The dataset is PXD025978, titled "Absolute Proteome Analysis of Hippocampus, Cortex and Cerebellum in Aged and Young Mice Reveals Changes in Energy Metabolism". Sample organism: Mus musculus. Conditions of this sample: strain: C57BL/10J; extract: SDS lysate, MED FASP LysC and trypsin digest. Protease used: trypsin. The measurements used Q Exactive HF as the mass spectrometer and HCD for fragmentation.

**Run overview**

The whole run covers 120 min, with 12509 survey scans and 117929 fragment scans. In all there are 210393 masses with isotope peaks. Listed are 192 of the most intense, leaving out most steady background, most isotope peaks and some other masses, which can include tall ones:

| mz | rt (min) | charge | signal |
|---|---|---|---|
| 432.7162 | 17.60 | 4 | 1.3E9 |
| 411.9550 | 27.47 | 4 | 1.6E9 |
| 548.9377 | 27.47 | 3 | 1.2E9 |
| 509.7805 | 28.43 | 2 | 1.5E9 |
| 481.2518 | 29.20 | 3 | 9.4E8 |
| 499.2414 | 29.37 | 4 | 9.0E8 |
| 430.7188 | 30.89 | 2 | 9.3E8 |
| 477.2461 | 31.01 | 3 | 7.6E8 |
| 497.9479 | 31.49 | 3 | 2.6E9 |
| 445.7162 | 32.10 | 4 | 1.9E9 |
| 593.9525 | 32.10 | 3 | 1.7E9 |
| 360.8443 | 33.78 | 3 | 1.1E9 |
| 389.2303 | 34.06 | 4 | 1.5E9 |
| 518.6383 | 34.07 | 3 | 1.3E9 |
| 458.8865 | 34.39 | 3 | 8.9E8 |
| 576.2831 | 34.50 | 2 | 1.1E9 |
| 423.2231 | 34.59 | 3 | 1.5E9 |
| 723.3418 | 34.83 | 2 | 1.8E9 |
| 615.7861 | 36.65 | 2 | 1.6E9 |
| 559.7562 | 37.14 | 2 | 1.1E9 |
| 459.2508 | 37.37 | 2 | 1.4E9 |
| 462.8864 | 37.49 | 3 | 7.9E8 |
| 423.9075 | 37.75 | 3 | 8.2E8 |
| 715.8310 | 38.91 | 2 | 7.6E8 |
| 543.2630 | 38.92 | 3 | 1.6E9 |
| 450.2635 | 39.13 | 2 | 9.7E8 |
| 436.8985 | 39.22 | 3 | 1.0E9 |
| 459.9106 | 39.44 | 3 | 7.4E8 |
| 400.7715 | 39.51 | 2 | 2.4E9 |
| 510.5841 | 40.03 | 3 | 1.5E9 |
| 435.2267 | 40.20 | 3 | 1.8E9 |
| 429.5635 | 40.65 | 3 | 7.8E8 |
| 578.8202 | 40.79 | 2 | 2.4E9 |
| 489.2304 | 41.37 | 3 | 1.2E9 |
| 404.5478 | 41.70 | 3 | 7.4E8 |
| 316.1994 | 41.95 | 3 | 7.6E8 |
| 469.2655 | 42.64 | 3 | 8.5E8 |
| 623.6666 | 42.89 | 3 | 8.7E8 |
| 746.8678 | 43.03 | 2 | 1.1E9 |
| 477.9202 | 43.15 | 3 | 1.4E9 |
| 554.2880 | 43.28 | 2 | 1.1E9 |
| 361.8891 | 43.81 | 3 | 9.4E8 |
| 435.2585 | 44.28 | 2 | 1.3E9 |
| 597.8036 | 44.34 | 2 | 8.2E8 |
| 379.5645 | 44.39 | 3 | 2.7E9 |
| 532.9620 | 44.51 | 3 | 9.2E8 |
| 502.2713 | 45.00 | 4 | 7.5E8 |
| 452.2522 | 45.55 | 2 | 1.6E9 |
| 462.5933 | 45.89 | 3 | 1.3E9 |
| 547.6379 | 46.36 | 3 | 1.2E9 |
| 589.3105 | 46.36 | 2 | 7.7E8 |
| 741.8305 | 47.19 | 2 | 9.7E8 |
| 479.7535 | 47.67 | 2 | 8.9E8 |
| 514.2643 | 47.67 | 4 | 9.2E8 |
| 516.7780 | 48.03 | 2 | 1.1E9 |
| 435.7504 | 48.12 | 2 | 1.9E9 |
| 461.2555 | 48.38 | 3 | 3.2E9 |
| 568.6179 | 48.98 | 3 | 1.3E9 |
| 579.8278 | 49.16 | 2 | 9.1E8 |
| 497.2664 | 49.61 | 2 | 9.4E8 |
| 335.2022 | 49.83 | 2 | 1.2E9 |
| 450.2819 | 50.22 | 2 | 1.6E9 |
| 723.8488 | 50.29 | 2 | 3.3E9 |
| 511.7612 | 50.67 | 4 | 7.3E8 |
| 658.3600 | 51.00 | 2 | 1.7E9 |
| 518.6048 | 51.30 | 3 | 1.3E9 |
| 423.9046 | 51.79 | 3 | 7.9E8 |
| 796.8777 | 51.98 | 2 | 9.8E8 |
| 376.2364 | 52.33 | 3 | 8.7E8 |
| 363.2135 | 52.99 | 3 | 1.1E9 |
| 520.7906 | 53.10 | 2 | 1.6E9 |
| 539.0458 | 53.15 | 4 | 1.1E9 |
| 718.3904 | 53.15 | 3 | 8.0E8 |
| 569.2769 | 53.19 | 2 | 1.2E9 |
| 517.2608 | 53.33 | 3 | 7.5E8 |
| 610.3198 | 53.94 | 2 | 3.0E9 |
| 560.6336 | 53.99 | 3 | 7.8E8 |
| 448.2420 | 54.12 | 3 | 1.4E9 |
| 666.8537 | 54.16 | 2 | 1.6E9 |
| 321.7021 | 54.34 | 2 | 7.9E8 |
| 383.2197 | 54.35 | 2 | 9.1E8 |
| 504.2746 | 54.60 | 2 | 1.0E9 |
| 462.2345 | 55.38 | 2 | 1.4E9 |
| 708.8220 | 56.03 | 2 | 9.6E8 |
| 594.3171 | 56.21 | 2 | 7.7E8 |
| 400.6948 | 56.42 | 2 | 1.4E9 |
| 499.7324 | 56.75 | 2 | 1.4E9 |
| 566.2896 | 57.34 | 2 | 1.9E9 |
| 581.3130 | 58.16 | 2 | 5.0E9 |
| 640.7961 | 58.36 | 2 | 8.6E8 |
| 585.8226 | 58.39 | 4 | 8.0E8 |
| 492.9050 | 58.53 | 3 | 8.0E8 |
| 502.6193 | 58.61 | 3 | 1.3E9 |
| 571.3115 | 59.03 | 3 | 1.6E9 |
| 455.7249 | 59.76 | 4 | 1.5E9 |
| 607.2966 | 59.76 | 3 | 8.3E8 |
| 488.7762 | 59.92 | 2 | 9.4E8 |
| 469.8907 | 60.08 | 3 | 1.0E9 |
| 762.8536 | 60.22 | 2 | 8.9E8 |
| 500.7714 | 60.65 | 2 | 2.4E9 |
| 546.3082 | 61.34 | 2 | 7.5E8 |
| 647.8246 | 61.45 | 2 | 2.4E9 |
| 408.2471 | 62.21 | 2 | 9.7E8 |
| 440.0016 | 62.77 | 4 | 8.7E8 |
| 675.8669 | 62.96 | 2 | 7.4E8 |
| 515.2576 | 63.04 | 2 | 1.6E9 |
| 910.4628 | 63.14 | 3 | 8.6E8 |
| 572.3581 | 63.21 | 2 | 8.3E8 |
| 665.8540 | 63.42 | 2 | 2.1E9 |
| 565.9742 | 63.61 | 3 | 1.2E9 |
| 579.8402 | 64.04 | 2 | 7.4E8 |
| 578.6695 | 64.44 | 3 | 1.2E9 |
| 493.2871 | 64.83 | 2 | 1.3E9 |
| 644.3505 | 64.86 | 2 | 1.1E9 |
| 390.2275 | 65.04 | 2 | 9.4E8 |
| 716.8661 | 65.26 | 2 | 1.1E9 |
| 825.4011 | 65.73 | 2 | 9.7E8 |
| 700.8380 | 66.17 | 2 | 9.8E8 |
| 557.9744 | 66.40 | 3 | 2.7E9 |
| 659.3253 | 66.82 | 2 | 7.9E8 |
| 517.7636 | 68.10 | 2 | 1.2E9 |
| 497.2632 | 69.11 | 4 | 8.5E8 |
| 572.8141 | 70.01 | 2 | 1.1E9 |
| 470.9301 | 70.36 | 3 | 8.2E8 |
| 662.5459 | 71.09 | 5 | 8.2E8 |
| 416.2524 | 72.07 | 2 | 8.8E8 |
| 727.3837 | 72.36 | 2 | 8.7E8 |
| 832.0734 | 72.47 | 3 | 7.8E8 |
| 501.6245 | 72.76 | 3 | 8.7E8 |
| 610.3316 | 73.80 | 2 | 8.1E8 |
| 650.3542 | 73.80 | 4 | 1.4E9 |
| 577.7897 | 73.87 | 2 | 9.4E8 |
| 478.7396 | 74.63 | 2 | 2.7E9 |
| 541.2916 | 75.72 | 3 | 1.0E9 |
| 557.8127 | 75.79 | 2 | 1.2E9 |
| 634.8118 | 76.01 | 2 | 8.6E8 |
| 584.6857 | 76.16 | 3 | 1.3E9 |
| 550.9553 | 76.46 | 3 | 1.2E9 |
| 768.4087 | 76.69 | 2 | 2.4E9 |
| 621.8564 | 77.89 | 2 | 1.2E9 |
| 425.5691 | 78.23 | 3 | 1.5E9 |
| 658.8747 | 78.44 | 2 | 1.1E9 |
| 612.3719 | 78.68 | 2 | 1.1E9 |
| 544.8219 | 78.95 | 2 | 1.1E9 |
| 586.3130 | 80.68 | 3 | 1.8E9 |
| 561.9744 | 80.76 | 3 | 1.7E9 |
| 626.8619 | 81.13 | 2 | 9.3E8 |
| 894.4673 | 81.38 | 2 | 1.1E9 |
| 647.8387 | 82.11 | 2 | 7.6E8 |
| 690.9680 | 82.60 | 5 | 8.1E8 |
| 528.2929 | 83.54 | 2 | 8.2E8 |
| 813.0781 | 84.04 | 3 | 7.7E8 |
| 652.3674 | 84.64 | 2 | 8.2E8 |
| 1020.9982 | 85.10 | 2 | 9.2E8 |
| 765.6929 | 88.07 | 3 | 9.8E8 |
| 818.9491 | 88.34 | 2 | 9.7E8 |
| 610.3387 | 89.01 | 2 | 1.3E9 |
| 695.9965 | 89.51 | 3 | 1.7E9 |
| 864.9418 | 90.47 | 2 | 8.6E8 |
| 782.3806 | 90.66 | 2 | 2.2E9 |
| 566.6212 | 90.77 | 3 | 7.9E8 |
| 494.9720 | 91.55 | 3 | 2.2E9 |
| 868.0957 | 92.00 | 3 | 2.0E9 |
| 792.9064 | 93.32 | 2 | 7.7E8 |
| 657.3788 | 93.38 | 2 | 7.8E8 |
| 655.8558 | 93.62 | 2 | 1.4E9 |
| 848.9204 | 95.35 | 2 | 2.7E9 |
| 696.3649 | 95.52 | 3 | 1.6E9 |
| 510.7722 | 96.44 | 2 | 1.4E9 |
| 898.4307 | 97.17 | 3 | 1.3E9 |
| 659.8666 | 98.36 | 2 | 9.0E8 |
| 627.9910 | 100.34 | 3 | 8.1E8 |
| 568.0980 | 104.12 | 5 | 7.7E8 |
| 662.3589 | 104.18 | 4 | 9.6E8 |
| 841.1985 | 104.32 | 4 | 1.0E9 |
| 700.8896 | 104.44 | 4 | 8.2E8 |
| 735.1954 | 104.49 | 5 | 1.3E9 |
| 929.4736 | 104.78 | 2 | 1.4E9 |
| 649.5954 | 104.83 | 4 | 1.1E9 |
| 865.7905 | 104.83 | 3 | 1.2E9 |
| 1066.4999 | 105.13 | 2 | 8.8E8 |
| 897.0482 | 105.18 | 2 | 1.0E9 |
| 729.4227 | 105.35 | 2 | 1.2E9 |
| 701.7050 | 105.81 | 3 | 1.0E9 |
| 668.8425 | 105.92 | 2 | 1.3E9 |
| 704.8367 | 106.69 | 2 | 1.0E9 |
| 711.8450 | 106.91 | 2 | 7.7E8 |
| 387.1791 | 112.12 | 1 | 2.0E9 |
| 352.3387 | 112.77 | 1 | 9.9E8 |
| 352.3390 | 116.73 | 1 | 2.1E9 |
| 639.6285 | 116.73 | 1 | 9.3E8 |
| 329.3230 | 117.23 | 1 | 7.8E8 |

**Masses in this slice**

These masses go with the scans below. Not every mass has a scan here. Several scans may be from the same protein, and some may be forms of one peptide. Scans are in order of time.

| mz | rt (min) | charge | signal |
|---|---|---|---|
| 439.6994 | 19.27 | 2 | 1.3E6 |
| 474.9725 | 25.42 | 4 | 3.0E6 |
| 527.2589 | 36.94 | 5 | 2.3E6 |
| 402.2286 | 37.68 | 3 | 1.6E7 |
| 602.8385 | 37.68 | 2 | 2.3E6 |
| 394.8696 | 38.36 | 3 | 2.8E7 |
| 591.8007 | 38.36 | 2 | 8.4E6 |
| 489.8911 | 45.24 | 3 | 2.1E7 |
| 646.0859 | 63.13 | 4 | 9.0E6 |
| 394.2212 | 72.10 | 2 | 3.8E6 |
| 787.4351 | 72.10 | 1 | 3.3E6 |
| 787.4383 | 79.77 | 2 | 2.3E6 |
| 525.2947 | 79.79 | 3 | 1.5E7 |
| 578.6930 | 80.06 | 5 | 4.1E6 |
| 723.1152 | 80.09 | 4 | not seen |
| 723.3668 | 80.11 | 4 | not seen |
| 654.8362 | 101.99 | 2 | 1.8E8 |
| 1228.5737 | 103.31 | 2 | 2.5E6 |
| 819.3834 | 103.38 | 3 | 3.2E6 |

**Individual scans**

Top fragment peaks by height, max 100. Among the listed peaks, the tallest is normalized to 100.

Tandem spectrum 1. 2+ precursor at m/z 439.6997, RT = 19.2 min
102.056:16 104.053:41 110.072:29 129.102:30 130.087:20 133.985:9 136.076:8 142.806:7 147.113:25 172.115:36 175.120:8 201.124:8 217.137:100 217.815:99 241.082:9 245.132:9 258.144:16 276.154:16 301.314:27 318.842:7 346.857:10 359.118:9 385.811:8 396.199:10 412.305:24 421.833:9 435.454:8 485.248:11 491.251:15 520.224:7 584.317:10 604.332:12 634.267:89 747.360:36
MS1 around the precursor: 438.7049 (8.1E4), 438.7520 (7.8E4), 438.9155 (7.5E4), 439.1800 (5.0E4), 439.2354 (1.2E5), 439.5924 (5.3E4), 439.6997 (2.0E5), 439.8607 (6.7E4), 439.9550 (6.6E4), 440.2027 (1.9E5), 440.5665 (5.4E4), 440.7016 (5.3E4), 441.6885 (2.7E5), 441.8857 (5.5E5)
Leading candidate: MLGGDEEK [0.99]
Matched peaks: a2 at 217.14, y6 at 634.27, immonium M at 104.05, y7 at 747.36, y1-H2O at 129.10, y1 at 147.11, y1-NH3 at 130.09, immonium E at 102.06, y2 at 276.15, y2-H2O at 258.14, internal GGDE at 359.12, b2 at 245.13, y4 at 520.22

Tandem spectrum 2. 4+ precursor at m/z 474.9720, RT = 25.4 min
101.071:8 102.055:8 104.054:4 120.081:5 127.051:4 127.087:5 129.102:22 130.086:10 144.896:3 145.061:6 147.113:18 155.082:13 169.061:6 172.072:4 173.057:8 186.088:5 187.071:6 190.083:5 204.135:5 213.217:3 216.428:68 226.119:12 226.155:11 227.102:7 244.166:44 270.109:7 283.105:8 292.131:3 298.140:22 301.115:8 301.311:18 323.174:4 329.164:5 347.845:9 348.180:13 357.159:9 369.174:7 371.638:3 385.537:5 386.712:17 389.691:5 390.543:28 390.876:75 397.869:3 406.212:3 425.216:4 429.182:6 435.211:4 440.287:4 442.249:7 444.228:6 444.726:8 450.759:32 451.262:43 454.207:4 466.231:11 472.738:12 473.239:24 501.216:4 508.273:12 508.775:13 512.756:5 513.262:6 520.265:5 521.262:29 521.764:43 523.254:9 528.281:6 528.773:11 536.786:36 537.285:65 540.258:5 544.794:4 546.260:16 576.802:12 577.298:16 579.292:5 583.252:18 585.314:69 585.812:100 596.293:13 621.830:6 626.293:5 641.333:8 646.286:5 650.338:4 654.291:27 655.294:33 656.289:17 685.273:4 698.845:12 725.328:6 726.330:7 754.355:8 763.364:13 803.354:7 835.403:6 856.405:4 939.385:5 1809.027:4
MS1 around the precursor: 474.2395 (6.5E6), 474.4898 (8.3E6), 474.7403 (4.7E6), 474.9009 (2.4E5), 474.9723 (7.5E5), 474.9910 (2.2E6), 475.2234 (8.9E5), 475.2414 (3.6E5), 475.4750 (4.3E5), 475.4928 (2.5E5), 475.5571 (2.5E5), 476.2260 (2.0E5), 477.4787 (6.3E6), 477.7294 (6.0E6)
Leading candidate: unassigned

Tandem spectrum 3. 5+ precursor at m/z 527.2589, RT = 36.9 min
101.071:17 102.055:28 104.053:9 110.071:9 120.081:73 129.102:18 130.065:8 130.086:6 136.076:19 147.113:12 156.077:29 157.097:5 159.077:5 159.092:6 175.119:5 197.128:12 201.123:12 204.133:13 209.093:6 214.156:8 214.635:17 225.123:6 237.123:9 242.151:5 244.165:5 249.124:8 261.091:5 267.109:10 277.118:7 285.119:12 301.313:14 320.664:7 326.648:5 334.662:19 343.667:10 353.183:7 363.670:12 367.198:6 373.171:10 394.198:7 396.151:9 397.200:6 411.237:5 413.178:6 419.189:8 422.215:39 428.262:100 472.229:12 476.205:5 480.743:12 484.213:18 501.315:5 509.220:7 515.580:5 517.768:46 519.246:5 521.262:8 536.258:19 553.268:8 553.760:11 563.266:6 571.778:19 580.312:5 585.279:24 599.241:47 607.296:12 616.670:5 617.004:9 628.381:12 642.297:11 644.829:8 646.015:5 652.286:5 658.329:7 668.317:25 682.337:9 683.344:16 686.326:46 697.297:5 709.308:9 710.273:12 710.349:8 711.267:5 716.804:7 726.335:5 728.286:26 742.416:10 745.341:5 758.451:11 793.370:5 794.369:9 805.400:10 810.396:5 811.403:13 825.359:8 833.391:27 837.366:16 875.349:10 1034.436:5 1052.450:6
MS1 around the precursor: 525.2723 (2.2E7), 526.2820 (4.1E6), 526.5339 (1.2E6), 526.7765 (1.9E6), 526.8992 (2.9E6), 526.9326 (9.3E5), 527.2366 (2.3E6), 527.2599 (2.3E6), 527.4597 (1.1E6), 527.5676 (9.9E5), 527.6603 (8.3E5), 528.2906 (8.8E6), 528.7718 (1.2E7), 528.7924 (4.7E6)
Leading candidate: KEEREAEAQAAMEANSEGSLTRPK [0.90]
Matched peaks: immonium E at 102.06, b10²⁺ at 571.78, b9²⁺ at 536.26, y1-H2O at 129.10, immonium Q at 101.07, y1 at 147.11, b6-NH3²⁺ at 363.67, b8²⁺ at 472.23, b11²⁺ at 607.30, y7 at 758.45, immonium M at 104.05, y12²⁺ at 644.83, y13²⁺ at 710.35, y15³⁺ at 521.26, b10-NH3²⁺ at 563.27, y1-NH3 at 130.09, y4 at 501.32, b6-NH3 at 726.34, y2 at 244.17, y11²⁺ at 580.31

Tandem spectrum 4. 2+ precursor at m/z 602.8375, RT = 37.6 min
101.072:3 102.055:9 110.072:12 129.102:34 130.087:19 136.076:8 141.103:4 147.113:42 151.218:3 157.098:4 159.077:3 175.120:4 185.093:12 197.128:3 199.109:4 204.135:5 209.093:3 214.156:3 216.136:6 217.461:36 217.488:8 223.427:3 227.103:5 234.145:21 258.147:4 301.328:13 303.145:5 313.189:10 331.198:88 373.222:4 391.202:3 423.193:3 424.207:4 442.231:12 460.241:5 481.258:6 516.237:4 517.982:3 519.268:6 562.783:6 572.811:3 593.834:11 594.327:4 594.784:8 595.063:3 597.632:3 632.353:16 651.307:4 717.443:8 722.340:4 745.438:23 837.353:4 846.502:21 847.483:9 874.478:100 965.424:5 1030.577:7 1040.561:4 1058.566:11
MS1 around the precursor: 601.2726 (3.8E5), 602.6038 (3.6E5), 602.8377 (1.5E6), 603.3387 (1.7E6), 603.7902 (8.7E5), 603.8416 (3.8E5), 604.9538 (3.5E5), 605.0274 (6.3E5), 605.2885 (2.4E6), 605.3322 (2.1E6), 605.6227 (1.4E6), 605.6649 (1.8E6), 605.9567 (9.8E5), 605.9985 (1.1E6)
Leading candidate: YRAQLLEPSK [0.99]
Matched peaks: b7 at 874.48, y3 at 331.20, y1 at 147.11, y1-H2O at 129.10, b6 at 745.44, y2 at 234.15, y1-NH3 at 130.09, b5 at 632.35, internal PS at 185.09, y4-H2O at 442.23, p-H2O²⁺ at 593.83, b9 at 1058.57, y3-H2O at 313.19, immonium E at 102.06, immonium Y at 136.08, a6 at 717.44, b4 at 519.27, y2-H2O at 216.14, y4 at 460.24, b2-NH3 at 303.15, internal EP at 227.10, internal EP-CO at 199.11, p-NH3²⁺ at 594.33, b6²⁺ at 373.22, internal PS-CO at 157.10, b9-H2O at 1040.56, internal EP-H2O at 209.09, immonium Q at 101.07

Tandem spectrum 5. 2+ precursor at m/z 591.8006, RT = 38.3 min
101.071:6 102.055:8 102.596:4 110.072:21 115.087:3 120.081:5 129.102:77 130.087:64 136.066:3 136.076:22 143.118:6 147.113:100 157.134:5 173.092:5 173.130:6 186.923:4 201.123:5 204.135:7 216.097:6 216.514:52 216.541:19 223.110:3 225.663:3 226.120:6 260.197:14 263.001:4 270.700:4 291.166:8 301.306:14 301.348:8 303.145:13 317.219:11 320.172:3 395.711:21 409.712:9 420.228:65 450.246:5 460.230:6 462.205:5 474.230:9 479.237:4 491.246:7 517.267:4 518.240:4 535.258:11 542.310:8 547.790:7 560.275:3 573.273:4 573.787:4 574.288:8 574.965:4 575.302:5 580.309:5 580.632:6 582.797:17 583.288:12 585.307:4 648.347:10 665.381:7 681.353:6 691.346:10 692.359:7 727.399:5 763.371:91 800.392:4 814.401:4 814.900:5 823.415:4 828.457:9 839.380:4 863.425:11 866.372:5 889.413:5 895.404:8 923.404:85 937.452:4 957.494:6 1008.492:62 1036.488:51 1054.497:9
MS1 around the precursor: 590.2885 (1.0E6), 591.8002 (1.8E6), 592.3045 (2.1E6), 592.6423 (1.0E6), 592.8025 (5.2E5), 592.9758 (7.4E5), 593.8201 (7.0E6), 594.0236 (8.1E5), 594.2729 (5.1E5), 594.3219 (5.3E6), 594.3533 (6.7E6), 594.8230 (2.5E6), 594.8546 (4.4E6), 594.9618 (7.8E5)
Leading candidate: YRNTLDCGLK [0.99]
Matched peaks: y1 at 147.11, b6 at 763.37, b8 at 923.40, y1-H2O at 129.10, y4 at 420.23, y1-NH3 at 130.09, a9 at 1008.49, b9 at 1036.49, immonium Y at 136.08, p-H2O²⁺ at 582.80, y2 at 260.20, b2-NH3 at 303.15, p-NH3²⁺ at 583.29, y8 at 863.43, y3 at 317.22, b4 at 535.26, b5 at 648.35, a8 at 895.40, internal NT at 216.10, b7 at 866.37, b8²⁺ at 462.21, b4-NH3 at 518.24, b2 at 320.17

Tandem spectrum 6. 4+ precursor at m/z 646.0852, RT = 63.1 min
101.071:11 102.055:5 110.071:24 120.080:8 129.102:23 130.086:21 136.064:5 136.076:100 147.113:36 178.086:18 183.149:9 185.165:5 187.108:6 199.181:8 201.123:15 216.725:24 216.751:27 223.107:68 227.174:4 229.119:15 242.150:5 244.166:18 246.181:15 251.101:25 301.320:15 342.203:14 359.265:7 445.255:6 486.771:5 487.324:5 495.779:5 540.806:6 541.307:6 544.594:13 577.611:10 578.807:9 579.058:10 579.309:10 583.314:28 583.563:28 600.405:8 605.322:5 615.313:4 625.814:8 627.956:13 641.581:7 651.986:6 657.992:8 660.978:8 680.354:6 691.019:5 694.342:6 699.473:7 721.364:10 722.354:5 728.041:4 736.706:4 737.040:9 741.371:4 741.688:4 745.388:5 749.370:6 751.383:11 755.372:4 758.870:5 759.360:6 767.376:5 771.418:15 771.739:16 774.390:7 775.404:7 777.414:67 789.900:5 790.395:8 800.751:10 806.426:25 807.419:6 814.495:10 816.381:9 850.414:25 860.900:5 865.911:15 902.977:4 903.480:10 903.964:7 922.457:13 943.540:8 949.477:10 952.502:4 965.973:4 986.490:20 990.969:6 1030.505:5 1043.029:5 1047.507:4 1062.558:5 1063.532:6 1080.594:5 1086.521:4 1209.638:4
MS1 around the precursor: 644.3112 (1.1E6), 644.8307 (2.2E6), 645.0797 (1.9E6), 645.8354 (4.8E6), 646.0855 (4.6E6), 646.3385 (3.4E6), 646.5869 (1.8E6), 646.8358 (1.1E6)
Leading candidate: YSPQRVGLTHTMEHEDVIQIVK via the M+1 peak [0.98]
Matched peaks: immonium Y at 136.08, a2 at 223.11, y20³⁺ at 777.41, y1 at 147.11, y20⁴⁺ at 583.31, y20⁴⁺ iso1 at 583.56, b2 at 251.10, y21³⁺ at 806.43, immonium H at 110.07, y1-H2O at 129.10, y1-NH3 at 130.09, y4²⁺ at 244.17, y2 at 246.18, b16³⁺ at 627.96, immonium Q at 101.07, y12²⁺ at 721.36, y7 at 814.50, y13²⁺ iso1 at 790.40, y5 at 600.41, b17³⁺ at 660.98, y8 at 943.54, y6 at 699.47, y3 at 359.27, p-NH3⁴⁺ at 641.58, b17²⁺ at 990.97, y9²⁺ iso1 at 541.31, y9²⁺ at 540.81, immonium E at 102.06, internal IQ at 242.15, y10²⁺ at 605.32, y9 at 1080.59, y13²⁺ at 789.90, y4 at 487.32, y10 at 1209.64, b18²⁺ at 1047.51, b19³⁺ at 741.37

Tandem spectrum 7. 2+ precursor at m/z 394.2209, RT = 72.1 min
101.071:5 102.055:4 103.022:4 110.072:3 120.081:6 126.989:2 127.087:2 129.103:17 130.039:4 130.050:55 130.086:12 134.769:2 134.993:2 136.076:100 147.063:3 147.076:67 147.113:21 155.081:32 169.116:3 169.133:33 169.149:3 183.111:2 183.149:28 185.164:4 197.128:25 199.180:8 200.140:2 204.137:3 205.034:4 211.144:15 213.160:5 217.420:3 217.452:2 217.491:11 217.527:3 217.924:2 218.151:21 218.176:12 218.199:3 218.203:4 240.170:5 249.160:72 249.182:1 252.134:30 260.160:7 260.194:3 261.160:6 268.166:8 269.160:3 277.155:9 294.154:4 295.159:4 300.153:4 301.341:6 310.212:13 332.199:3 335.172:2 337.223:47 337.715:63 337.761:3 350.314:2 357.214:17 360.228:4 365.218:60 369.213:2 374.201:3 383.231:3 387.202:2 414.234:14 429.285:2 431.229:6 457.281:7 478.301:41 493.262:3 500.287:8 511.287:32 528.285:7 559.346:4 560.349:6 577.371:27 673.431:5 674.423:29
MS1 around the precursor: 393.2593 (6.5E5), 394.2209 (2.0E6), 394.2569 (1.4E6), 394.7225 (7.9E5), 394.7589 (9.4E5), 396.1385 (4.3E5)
Leading candidate: YLPGPLQ [0.95]
Matched peaks: immonium Y at 136.08, a2 at 249.16, y1 at 147.08, internal LPGP at 365.22, y1-NH3 at 130.05, y5 at 511.29, internal PGP at 252.13, y3 at 357.21, y4 at 414.23, b2 at 277.16, internal LPG at 268.17, a5 at 500.29, y2 at 260.16, b5 at 528.29, b4 at 431.23, immonium Q at 101.07

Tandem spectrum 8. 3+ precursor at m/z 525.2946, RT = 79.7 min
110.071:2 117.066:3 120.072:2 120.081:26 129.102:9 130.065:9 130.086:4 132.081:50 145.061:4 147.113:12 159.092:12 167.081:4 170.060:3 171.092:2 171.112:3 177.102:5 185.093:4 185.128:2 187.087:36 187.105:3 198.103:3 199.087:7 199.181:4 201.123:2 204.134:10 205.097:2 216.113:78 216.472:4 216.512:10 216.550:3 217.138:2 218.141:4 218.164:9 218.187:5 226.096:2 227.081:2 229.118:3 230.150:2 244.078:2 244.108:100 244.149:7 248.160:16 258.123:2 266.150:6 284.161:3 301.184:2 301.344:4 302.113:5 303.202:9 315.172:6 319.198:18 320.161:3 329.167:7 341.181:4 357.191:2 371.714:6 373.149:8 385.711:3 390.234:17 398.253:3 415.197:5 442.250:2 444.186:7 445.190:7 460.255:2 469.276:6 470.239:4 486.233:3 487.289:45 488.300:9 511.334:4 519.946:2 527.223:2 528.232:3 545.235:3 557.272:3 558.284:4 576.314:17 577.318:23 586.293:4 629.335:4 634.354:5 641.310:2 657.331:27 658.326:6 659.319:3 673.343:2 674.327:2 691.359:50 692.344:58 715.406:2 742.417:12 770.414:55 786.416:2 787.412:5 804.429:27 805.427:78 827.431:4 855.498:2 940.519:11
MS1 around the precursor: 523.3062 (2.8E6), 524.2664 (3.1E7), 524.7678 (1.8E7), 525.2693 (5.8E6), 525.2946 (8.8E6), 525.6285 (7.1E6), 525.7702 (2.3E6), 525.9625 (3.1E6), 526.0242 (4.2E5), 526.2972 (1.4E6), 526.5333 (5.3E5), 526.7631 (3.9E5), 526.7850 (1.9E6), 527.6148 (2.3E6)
Leading candidate: SGDARVALIGFPSVGK [0.99]
Matched peaks: b8 at 770.41, y5 at 487.29, b7 at 657.33, immonium F at 120.08, y4 at 390.23, a8 at 742.42, y1 at 147.11, b10 at 940.52, y2 at 204.13, y1-H2O at 129.10, y3 at 303.20, y5²⁺ at 244.15, b7²⁺ at 329.17, internal PSV-H2O at 266.15, y5-H2O at 469.28, y6 at 634.35, y1-NH3 at 130.09, a7 at 629.34, b6 at 586.29, b2 at 145.06, internal PSVG at 341.18, a2 at 117.07, b7-H2O²⁺ at 320.16, internal PSV at 284.16, b8²⁺ at 385.71, internal ARVA at 398.25, y2-NH3 at 187.11, y14²⁺ at 715.41, b9²⁺ at 442.25
Probable co-eluting peptide: GWIDWAATK, 2+, precursor 524.27. Ions: b2 at 244.11, y2 at 248.16, y3 at 319.20, b3 at 357.19, y5 at 576.31, y7 at 804.43

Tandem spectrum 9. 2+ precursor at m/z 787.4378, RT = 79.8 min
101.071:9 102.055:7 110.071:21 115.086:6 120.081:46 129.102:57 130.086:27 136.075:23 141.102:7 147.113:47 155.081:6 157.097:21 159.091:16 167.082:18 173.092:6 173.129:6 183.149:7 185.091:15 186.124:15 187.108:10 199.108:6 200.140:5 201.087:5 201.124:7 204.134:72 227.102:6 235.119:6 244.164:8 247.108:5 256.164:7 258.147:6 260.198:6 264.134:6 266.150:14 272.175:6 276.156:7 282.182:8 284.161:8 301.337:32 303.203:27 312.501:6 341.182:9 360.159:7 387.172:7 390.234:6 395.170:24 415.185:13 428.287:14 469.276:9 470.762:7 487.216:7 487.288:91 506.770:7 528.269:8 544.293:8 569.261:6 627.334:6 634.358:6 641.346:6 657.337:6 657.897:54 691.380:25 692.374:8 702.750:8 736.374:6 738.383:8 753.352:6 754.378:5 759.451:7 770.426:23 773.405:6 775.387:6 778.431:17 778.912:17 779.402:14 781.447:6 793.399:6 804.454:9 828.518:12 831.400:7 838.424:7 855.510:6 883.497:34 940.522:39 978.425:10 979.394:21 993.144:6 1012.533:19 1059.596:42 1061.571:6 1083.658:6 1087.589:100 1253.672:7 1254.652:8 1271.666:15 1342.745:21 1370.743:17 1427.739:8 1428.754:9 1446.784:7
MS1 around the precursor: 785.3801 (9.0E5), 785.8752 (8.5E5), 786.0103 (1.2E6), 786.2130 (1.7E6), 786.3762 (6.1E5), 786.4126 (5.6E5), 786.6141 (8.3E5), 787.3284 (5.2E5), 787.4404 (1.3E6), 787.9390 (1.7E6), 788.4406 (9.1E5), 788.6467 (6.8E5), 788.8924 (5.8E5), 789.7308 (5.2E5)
The same neutral mass as scan 8, at another charge and at about the same time. Recurring here: that scan's b7, b10, y1, y2, y3, y4, y5 and y6.
Leading candidate: SGDARVALIGFPSVGK [0.99]
Matched peaks: b11 at 1087.59, y5 at 487.29, y2 at 204.13, y1-H2O at 129.10, y13²⁺ at 657.90, y1 at 147.11, immonium F at 120.08, a11 at 1059.60, b10 at 940.52, b9 at 883.50, y3 at 303.20, y1-NH3 at 130.09, y7 at 691.38, internal VG at 157.10, a14 at 1342.75, internal PS-H2O at 167.08, b14 at 1370.74, p-H2O²⁺ at 778.43, internal PS at 185.09, y2-H2O at 186.12, b13 at 1271.67, internal PSV-H2O at 266.15, y2-NH3 at 187.11, y5-H2O at 469.28, internal PSVG at 341.18, y8 at 804.45, b11²⁺ at 544.29, b13-NH3 at 1254.65, internal PSV at 284.16, b10²⁺ at 470.76, b13-H2O at 1253.67, b6-NH3 at 569.26, b13-H2O²⁺ at 627.33, b7 at 657.34, y4 at 390.23, a9 at 855.51, y6 at 634.36

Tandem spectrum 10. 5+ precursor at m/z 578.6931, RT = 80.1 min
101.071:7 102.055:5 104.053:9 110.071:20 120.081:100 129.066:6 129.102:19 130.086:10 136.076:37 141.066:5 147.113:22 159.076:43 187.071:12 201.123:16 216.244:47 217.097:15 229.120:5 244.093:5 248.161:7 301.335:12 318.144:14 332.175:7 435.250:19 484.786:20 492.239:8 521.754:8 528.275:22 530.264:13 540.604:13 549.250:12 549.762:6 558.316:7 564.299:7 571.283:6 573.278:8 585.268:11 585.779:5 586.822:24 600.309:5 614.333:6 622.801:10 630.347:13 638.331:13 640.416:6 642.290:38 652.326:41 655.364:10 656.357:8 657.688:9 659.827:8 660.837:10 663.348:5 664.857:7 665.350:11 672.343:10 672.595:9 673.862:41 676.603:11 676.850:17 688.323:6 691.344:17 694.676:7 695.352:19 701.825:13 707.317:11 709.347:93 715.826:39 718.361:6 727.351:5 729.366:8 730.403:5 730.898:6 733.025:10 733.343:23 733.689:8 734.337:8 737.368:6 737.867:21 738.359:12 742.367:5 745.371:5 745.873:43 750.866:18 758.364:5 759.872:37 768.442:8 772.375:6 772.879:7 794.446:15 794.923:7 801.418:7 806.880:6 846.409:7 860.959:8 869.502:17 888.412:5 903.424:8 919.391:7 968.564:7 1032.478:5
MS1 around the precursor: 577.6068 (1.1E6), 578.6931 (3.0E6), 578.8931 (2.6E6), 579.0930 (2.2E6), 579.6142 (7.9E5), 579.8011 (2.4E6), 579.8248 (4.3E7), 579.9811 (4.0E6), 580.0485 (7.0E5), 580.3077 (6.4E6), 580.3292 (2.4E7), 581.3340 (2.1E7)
Leading candidate: DAYRSGGPDLHNFISSGFVTLGRGHTK [0.99]
Matched peaks: immonium F at 120.08, a2 at 159.08, y13²⁺ at 673.86, b13²⁺ at 715.83, b12²⁺ at 642.29, immonium Y at 136.08, y11²⁺ at 586.82, y1 at 147.11, immonium H at 110.07, y9²⁺ at 484.79, y8²⁺ at 435.25, y1-H2O at 129.10, y8 at 869.50, internal IS at 201.12, y6-NH3 at 638.33, y12²⁺ at 630.35, b2 at 187.07, b11²⁺ at 585.27, b7 at 707.32, y13-NH3²⁺ at 665.35, y1-NH3 at 130.09, y6 at 655.36, y18³⁺ at 657.69, y7 at 768.44, y16²⁺ at 860.96, y10²⁺ at 558.32, y15-H2O²⁺ at 794.92, y2 at 248.16, b9 at 919.39, b14²⁺ iso1 at 772.88, y9 at 968.56, y13-H2O²⁺ at 664.86, b14²⁺ at 772.38, b15-H2O²⁺ at 806.88, internal DL at 229.12, b10 at 1032.48, y14²⁺ at 730.40

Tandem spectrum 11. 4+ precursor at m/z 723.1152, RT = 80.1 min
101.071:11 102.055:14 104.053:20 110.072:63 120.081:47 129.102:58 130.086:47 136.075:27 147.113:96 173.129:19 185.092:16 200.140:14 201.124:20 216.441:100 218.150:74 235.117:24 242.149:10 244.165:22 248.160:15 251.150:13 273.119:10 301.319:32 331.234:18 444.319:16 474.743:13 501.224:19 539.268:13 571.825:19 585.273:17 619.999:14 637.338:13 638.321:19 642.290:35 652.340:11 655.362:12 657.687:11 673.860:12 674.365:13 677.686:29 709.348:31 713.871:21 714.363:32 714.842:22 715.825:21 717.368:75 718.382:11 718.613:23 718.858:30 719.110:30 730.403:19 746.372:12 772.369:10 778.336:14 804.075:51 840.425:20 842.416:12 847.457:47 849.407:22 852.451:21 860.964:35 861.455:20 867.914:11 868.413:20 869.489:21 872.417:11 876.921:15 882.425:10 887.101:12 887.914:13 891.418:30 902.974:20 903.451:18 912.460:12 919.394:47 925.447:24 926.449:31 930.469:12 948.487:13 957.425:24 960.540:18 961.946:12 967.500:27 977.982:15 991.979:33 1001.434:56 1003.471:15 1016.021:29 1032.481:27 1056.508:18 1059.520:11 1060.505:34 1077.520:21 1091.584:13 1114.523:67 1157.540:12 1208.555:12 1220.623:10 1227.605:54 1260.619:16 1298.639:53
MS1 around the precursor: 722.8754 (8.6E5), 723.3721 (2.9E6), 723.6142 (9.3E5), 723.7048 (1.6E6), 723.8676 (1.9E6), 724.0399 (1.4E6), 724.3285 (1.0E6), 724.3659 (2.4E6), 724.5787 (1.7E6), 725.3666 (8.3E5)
Same neutral mass as scan 10, at another charge and at about the same time. Shared peaks include scan 10's y1, y2, y6, y8, y13²⁺, y14²⁺, y16²⁺ and y18³⁺.
Leading candidate: DAYRSGGPDLHNFISSGFVTLGRGHTK [0.90]
Matched peaks: y1 at 147.11, immonium H at 110.07, y1-H2O at 129.10, b9 at 919.39, y1-NH3 at 130.09, immonium F at 120.08, y24³⁺ at 847.46, b12²⁺ at 642.29, y16²⁺ at 860.96, p-NH3⁴⁺ at 718.86, p-NH3⁴⁺ iso1 at 719.11, immonium Y at 136.08, b10 at 1032.48, p-H2O⁴⁺ at 718.61, y16-NH3²⁺ at 852.45, b13²⁺ at 715.83, y8 at 869.49, y14²⁺ at 730.40, b11²⁺ at 585.27, y2 at 248.16, y17³⁺ at 620.00, y13²⁺ iso1 at 674.37, b17²⁺ at 887.91, y6 at 655.36, y13²⁺ at 673.86, y18³⁺ at 657.69, b14²⁺ at 772.37
Probable co-eluting peptide: HPEGIVSEVEMLSSQERIK, 3+, precursor 723.37. Ions: b2 at 235.12, b8 at 849.41, y8 at 960.54, b10 at 1077.52, y9 at 1091.58, b11 at 1208.56, y10 at 1220.62

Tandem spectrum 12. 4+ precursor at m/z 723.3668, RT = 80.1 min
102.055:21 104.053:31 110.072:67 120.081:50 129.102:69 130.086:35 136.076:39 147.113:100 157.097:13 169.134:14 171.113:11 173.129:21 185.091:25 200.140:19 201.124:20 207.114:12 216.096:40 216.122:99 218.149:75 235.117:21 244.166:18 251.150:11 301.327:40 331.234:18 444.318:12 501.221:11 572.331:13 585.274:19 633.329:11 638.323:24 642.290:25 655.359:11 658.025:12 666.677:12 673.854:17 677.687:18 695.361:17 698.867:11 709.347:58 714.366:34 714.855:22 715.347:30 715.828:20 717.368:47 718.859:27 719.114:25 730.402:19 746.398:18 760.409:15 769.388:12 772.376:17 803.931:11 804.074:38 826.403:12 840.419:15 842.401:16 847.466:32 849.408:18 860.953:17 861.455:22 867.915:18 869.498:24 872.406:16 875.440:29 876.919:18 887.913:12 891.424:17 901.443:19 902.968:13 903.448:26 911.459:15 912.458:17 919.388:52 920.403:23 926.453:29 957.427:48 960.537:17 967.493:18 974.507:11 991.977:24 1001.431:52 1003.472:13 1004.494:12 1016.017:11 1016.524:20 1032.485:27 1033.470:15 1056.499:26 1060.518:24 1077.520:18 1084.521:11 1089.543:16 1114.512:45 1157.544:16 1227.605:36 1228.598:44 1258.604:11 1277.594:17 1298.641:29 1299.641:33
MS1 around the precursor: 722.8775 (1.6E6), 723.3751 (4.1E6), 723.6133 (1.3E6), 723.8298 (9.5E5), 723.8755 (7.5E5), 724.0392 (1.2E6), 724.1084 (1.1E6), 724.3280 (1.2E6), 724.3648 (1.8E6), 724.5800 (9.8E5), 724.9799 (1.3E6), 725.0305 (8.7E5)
Leading candidate: DAYRSGGPDLHNFISSGFVTLGRGHTK via the M+1 peak [0.90]
Matched peaks: y1 at 147.11, y1-H2O at 129.10, immonium H at 110.07, b9 at 919.39, immonium F at 120.08, immonium Y at 136.08, y1-NH3 at 130.09, b10 at 1032.49, p-NH3⁴⁺ at 718.86, p-NH3⁴⁺ iso1 at 719.11, b12²⁺ at 642.29, y8 at 869.50, y16²⁺ iso1 at 861.46, b13²⁺ at 715.83, b11²⁺ at 585.27, y14²⁺ at 730.40, b14²⁺ at 772.38, y13²⁺ at 673.85, y16²⁺ at 860.95, b17²⁺ at 887.91, y15²⁺ at 803.93, y6 at 655.36

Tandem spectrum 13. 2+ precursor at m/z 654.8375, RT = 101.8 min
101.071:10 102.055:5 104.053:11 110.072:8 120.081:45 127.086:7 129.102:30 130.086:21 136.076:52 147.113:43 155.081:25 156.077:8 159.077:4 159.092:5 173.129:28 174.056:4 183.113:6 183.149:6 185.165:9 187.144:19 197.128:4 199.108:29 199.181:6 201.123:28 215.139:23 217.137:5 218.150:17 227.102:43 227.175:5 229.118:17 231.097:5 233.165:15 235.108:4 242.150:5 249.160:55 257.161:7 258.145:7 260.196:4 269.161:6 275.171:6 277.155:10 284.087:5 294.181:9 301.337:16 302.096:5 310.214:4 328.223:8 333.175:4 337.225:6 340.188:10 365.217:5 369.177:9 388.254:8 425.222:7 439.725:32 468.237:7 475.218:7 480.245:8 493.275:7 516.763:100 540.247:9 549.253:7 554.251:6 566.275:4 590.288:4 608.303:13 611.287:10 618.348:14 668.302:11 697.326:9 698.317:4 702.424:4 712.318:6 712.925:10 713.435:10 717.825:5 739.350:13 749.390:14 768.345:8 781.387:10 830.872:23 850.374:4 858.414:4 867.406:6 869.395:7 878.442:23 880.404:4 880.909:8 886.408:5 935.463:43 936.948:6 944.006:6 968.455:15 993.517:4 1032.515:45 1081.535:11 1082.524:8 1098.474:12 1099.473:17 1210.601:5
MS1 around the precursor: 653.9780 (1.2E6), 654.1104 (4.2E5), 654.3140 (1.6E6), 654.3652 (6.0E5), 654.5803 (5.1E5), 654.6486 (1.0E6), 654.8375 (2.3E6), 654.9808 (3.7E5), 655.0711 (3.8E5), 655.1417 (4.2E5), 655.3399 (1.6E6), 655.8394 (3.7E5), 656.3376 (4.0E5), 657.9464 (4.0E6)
Compared with scan 7, the neutral mass is about 521.23 Da heavier. Recurring here: that scan's b2. Moved by the same mass: that scan's y1 to 668.30 (y5 here), y2 to 781.39 (y6 here), y3 to 878.44 (y7 here), y4 to 935.46 (y8 here), y5 to 1032.52 (y9 here).
Leading candidate: YLPGPLQDMFK [0.99]
Matched peaks: y9²⁺ at 516.76, a2 at 249.16, immonium Y at 136.08, y9 at 1032.52, immonium F at 120.08, y8 at 935.46, y1 at 147.11, y7²⁺ at 439.73, y1-H2O at 129.10, internal PG at 155.08, y7 at 878.44, y1-NH3 at 130.09, internal PGPLQD at 608.30, y5 at 668.30, immonium M at 104.05, b2 at 277.16, immonium Q at 101.07, y6 at 781.39, y2 at 294.18, y4 at 540.25, internal PG-CO at 127.09, y3 at 425.22, internal PGPLQ at 493.28, y8²⁺ at 468.24, internal LPGP at 365.22, internal LQ at 242.15
Probable co-eluting peptide: DFRFMATNDLMTELQK, 3+, precursor 653.98. Ions: y2 at 275.17, y3 at 388.25, b4 at 566.28, y5 at 618.35, y6 at 749.39, b6 at 768.35, b7 at 869.40, b9 at 1098.47

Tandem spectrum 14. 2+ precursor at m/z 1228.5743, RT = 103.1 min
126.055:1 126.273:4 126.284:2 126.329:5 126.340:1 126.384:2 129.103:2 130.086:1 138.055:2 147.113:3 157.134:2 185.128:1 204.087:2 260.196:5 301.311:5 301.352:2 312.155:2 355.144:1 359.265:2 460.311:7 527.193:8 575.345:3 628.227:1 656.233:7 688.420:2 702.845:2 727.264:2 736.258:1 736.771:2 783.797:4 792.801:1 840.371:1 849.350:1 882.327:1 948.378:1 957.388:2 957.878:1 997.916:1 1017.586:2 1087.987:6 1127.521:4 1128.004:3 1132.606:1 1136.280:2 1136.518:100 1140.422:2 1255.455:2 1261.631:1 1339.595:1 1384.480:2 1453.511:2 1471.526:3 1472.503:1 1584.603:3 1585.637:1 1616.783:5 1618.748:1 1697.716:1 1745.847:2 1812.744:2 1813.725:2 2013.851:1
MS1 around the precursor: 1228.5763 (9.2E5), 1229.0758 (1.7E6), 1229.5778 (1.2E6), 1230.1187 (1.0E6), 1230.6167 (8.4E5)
Leading candidate: AIPPGCGDEPEEEDESILDTVIK [0.99]
Matched peaks: y21²⁺ at 1136.52, internal PPGCGD at 527.19, y4 at 460.31, y20²⁺ at 1087.99, y14 at 1616.78, y2 at 260.20, y21-H2O²⁺ at 1127.52, y1 at 147.11, y21-NH3²⁺ at 1128.00, y5 at 575.35, y1-H2O at 129.10, y15 at 1745.85, a2 at 157.13, y9 at 1017.59, y6 at 688.42, y3 at 359.27, b2 at 185.13, internal PPGC at 355.14, y11 at 1261.63, y1-NH3 at 130.09, b9 at 840.37, y10 at 1132.61

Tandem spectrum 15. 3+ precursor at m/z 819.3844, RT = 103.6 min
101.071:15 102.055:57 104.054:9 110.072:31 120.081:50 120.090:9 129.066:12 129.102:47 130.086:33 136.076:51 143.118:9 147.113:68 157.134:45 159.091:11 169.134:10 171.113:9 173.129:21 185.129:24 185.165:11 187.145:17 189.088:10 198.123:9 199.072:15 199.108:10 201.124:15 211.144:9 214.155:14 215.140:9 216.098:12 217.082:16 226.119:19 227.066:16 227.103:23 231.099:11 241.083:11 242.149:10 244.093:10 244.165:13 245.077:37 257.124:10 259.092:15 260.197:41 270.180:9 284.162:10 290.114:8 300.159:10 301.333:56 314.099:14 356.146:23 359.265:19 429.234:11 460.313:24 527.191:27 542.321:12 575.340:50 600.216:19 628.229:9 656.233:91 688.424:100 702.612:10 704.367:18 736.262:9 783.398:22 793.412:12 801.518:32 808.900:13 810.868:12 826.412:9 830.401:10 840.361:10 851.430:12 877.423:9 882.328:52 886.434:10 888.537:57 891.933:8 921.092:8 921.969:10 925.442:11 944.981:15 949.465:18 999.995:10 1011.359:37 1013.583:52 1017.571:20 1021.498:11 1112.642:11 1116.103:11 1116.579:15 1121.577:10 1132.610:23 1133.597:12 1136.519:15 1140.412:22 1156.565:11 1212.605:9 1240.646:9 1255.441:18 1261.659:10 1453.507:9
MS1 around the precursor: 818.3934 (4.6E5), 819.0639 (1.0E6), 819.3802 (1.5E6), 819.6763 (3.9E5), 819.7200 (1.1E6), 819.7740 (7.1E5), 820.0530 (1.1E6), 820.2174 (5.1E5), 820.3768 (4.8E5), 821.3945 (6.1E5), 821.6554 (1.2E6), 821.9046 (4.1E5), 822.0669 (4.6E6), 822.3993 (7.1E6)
The same neutral mass as scan 14, at another charge and at about the same time. Shared peaks include scan 14's y3, y4, y5, y6, y9, y10, y11 and y21²⁺.
Leading candidate: AIPPGCGDEPEEEDESILDTVIK [0.99]
Matched peaks: y6 at 688.42, y1 at 147.11, y8 at 888.54, immonium E at 102.06, y5 at 575.34, y1-H2O at 129.10, a2 at 157.13, y2 at 260.20, y1-NH3 at 130.09, y7 at 801.52, internal PPGCGD at 527.19, b2 at 185.13, y4 at 460.31, y10 at 1132.61, internal EPE at 356.15, y9 at 1017.57, internal PEEED at 600.22, y3 at 359.27, y21²⁺ at 1136.52, y14²⁺ at 808.90, internal SILD at 429.23, y11 at 1261.66, b9 at 840.36

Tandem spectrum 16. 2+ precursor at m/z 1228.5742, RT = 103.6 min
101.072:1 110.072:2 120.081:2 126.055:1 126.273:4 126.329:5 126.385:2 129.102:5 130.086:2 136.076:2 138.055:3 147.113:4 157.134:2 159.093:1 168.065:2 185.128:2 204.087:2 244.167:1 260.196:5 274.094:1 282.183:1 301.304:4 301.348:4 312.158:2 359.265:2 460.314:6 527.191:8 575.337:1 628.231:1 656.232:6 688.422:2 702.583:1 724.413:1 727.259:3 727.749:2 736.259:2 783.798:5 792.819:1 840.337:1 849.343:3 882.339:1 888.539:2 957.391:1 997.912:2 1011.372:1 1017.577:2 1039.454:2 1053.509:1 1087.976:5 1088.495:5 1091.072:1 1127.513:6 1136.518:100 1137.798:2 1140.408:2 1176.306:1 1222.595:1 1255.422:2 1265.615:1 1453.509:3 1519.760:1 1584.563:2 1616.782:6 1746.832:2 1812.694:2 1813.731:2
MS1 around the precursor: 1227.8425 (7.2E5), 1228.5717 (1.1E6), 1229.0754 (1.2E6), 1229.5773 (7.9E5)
Same precursor as scan 14. Shared peaks include scan 14's y3, y4, y5, y6, y9, y14, y20²⁺ and y21²⁺.
Leading candidate: AIPPGCGDEPEEEDESILDTVIK [0.99]
Matched peaks: y21²⁺ at 1136.52, internal PPGCGD at 527.19, y4 at 460.31, y21-H2O²⁺ at 1127.51, y14 at 1616.78, y2 at 260.20, y20²⁺ at 1087.98, y1-H2O at 129.10, y1 at 147.11, y3 at 359.27, a2 at 157.13, y6 at 688.42, y1-NH3 at 130.09, b2 at 185.13, y19²⁺ at 1039.45, y9 at 1017.58, y8 at 888.54, y13 at 1519.76, y5 at 575.34, b3 at 282.18

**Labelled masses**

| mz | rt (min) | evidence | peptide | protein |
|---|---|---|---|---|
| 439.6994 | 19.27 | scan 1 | MLGGDEEK | Cplx1 |
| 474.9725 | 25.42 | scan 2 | not assigned | - |
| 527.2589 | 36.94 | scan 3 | KEEREAEAQAAMEANSEGSLTRPK | Cplx1 |
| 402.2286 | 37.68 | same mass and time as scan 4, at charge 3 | YRAQLLEPSK | Drg2 |
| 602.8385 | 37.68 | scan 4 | YRAQLLEPSK | Drg2 |
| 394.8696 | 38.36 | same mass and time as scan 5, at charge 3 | YRNTLDCGLK | Slc25a1 |
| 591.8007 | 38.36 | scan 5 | YRNTLDCGLK | Slc25a1 |
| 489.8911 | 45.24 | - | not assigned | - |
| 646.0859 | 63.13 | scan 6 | YSPQRVGLTHTMEHEDVIQIVK via the M+1 peak | Drg2 |
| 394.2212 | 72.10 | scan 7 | YLPGPLQ | Cplx1 (or a close relative) |
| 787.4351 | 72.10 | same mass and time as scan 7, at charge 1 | YLPGPLQ | Cplx1 (or a close relative) |
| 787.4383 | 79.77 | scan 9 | SGDARVALIGFPSVGK | Drg2 |
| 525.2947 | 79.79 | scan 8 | SGDARVALIGFPSVGK | Drg2 |
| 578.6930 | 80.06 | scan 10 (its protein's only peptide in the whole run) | DAYRSGGPDLHNFISSGFVTLGRGHTK | Shisa6 (rests on one peptide) |
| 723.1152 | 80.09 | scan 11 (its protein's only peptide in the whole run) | DAYRSGGPDLHNFISSGFVTLGRGHTK | Shisa6 (rests on one peptide) |
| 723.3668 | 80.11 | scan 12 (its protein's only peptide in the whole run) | DAYRSGGPDLHNFISSGFVTLGRGHTK via the M+1 peak | Shisa6 (rests on one peptide) |
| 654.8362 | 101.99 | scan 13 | YLPGPLQDMFK | Cplx1 (or a close relative) |
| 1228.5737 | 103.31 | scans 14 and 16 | AIPPGCGDEPEEEDESILDTVIK | Cplx1 |
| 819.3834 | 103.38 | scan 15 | AIPPGCGDEPEEEDESILDTVIK | Cplx1 |

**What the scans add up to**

- Scans 1, 3, 7, 13, 14, 15 and 16: 5 peptides of Complexin-1 (Cplx1, P63040). These scans cover residues 19-26, 75-98 and 100-133 of its 134 residues. 2 of the peptides could also come from a close relative.
- Scans 4, 6, 8 and 9: 3 peptides of Developmentally-regulated GTP-binding protein 2 (Drg2, Q9QXB9). These scans cover residues 37-46, 60-75 and 342-363 of its 364 residues.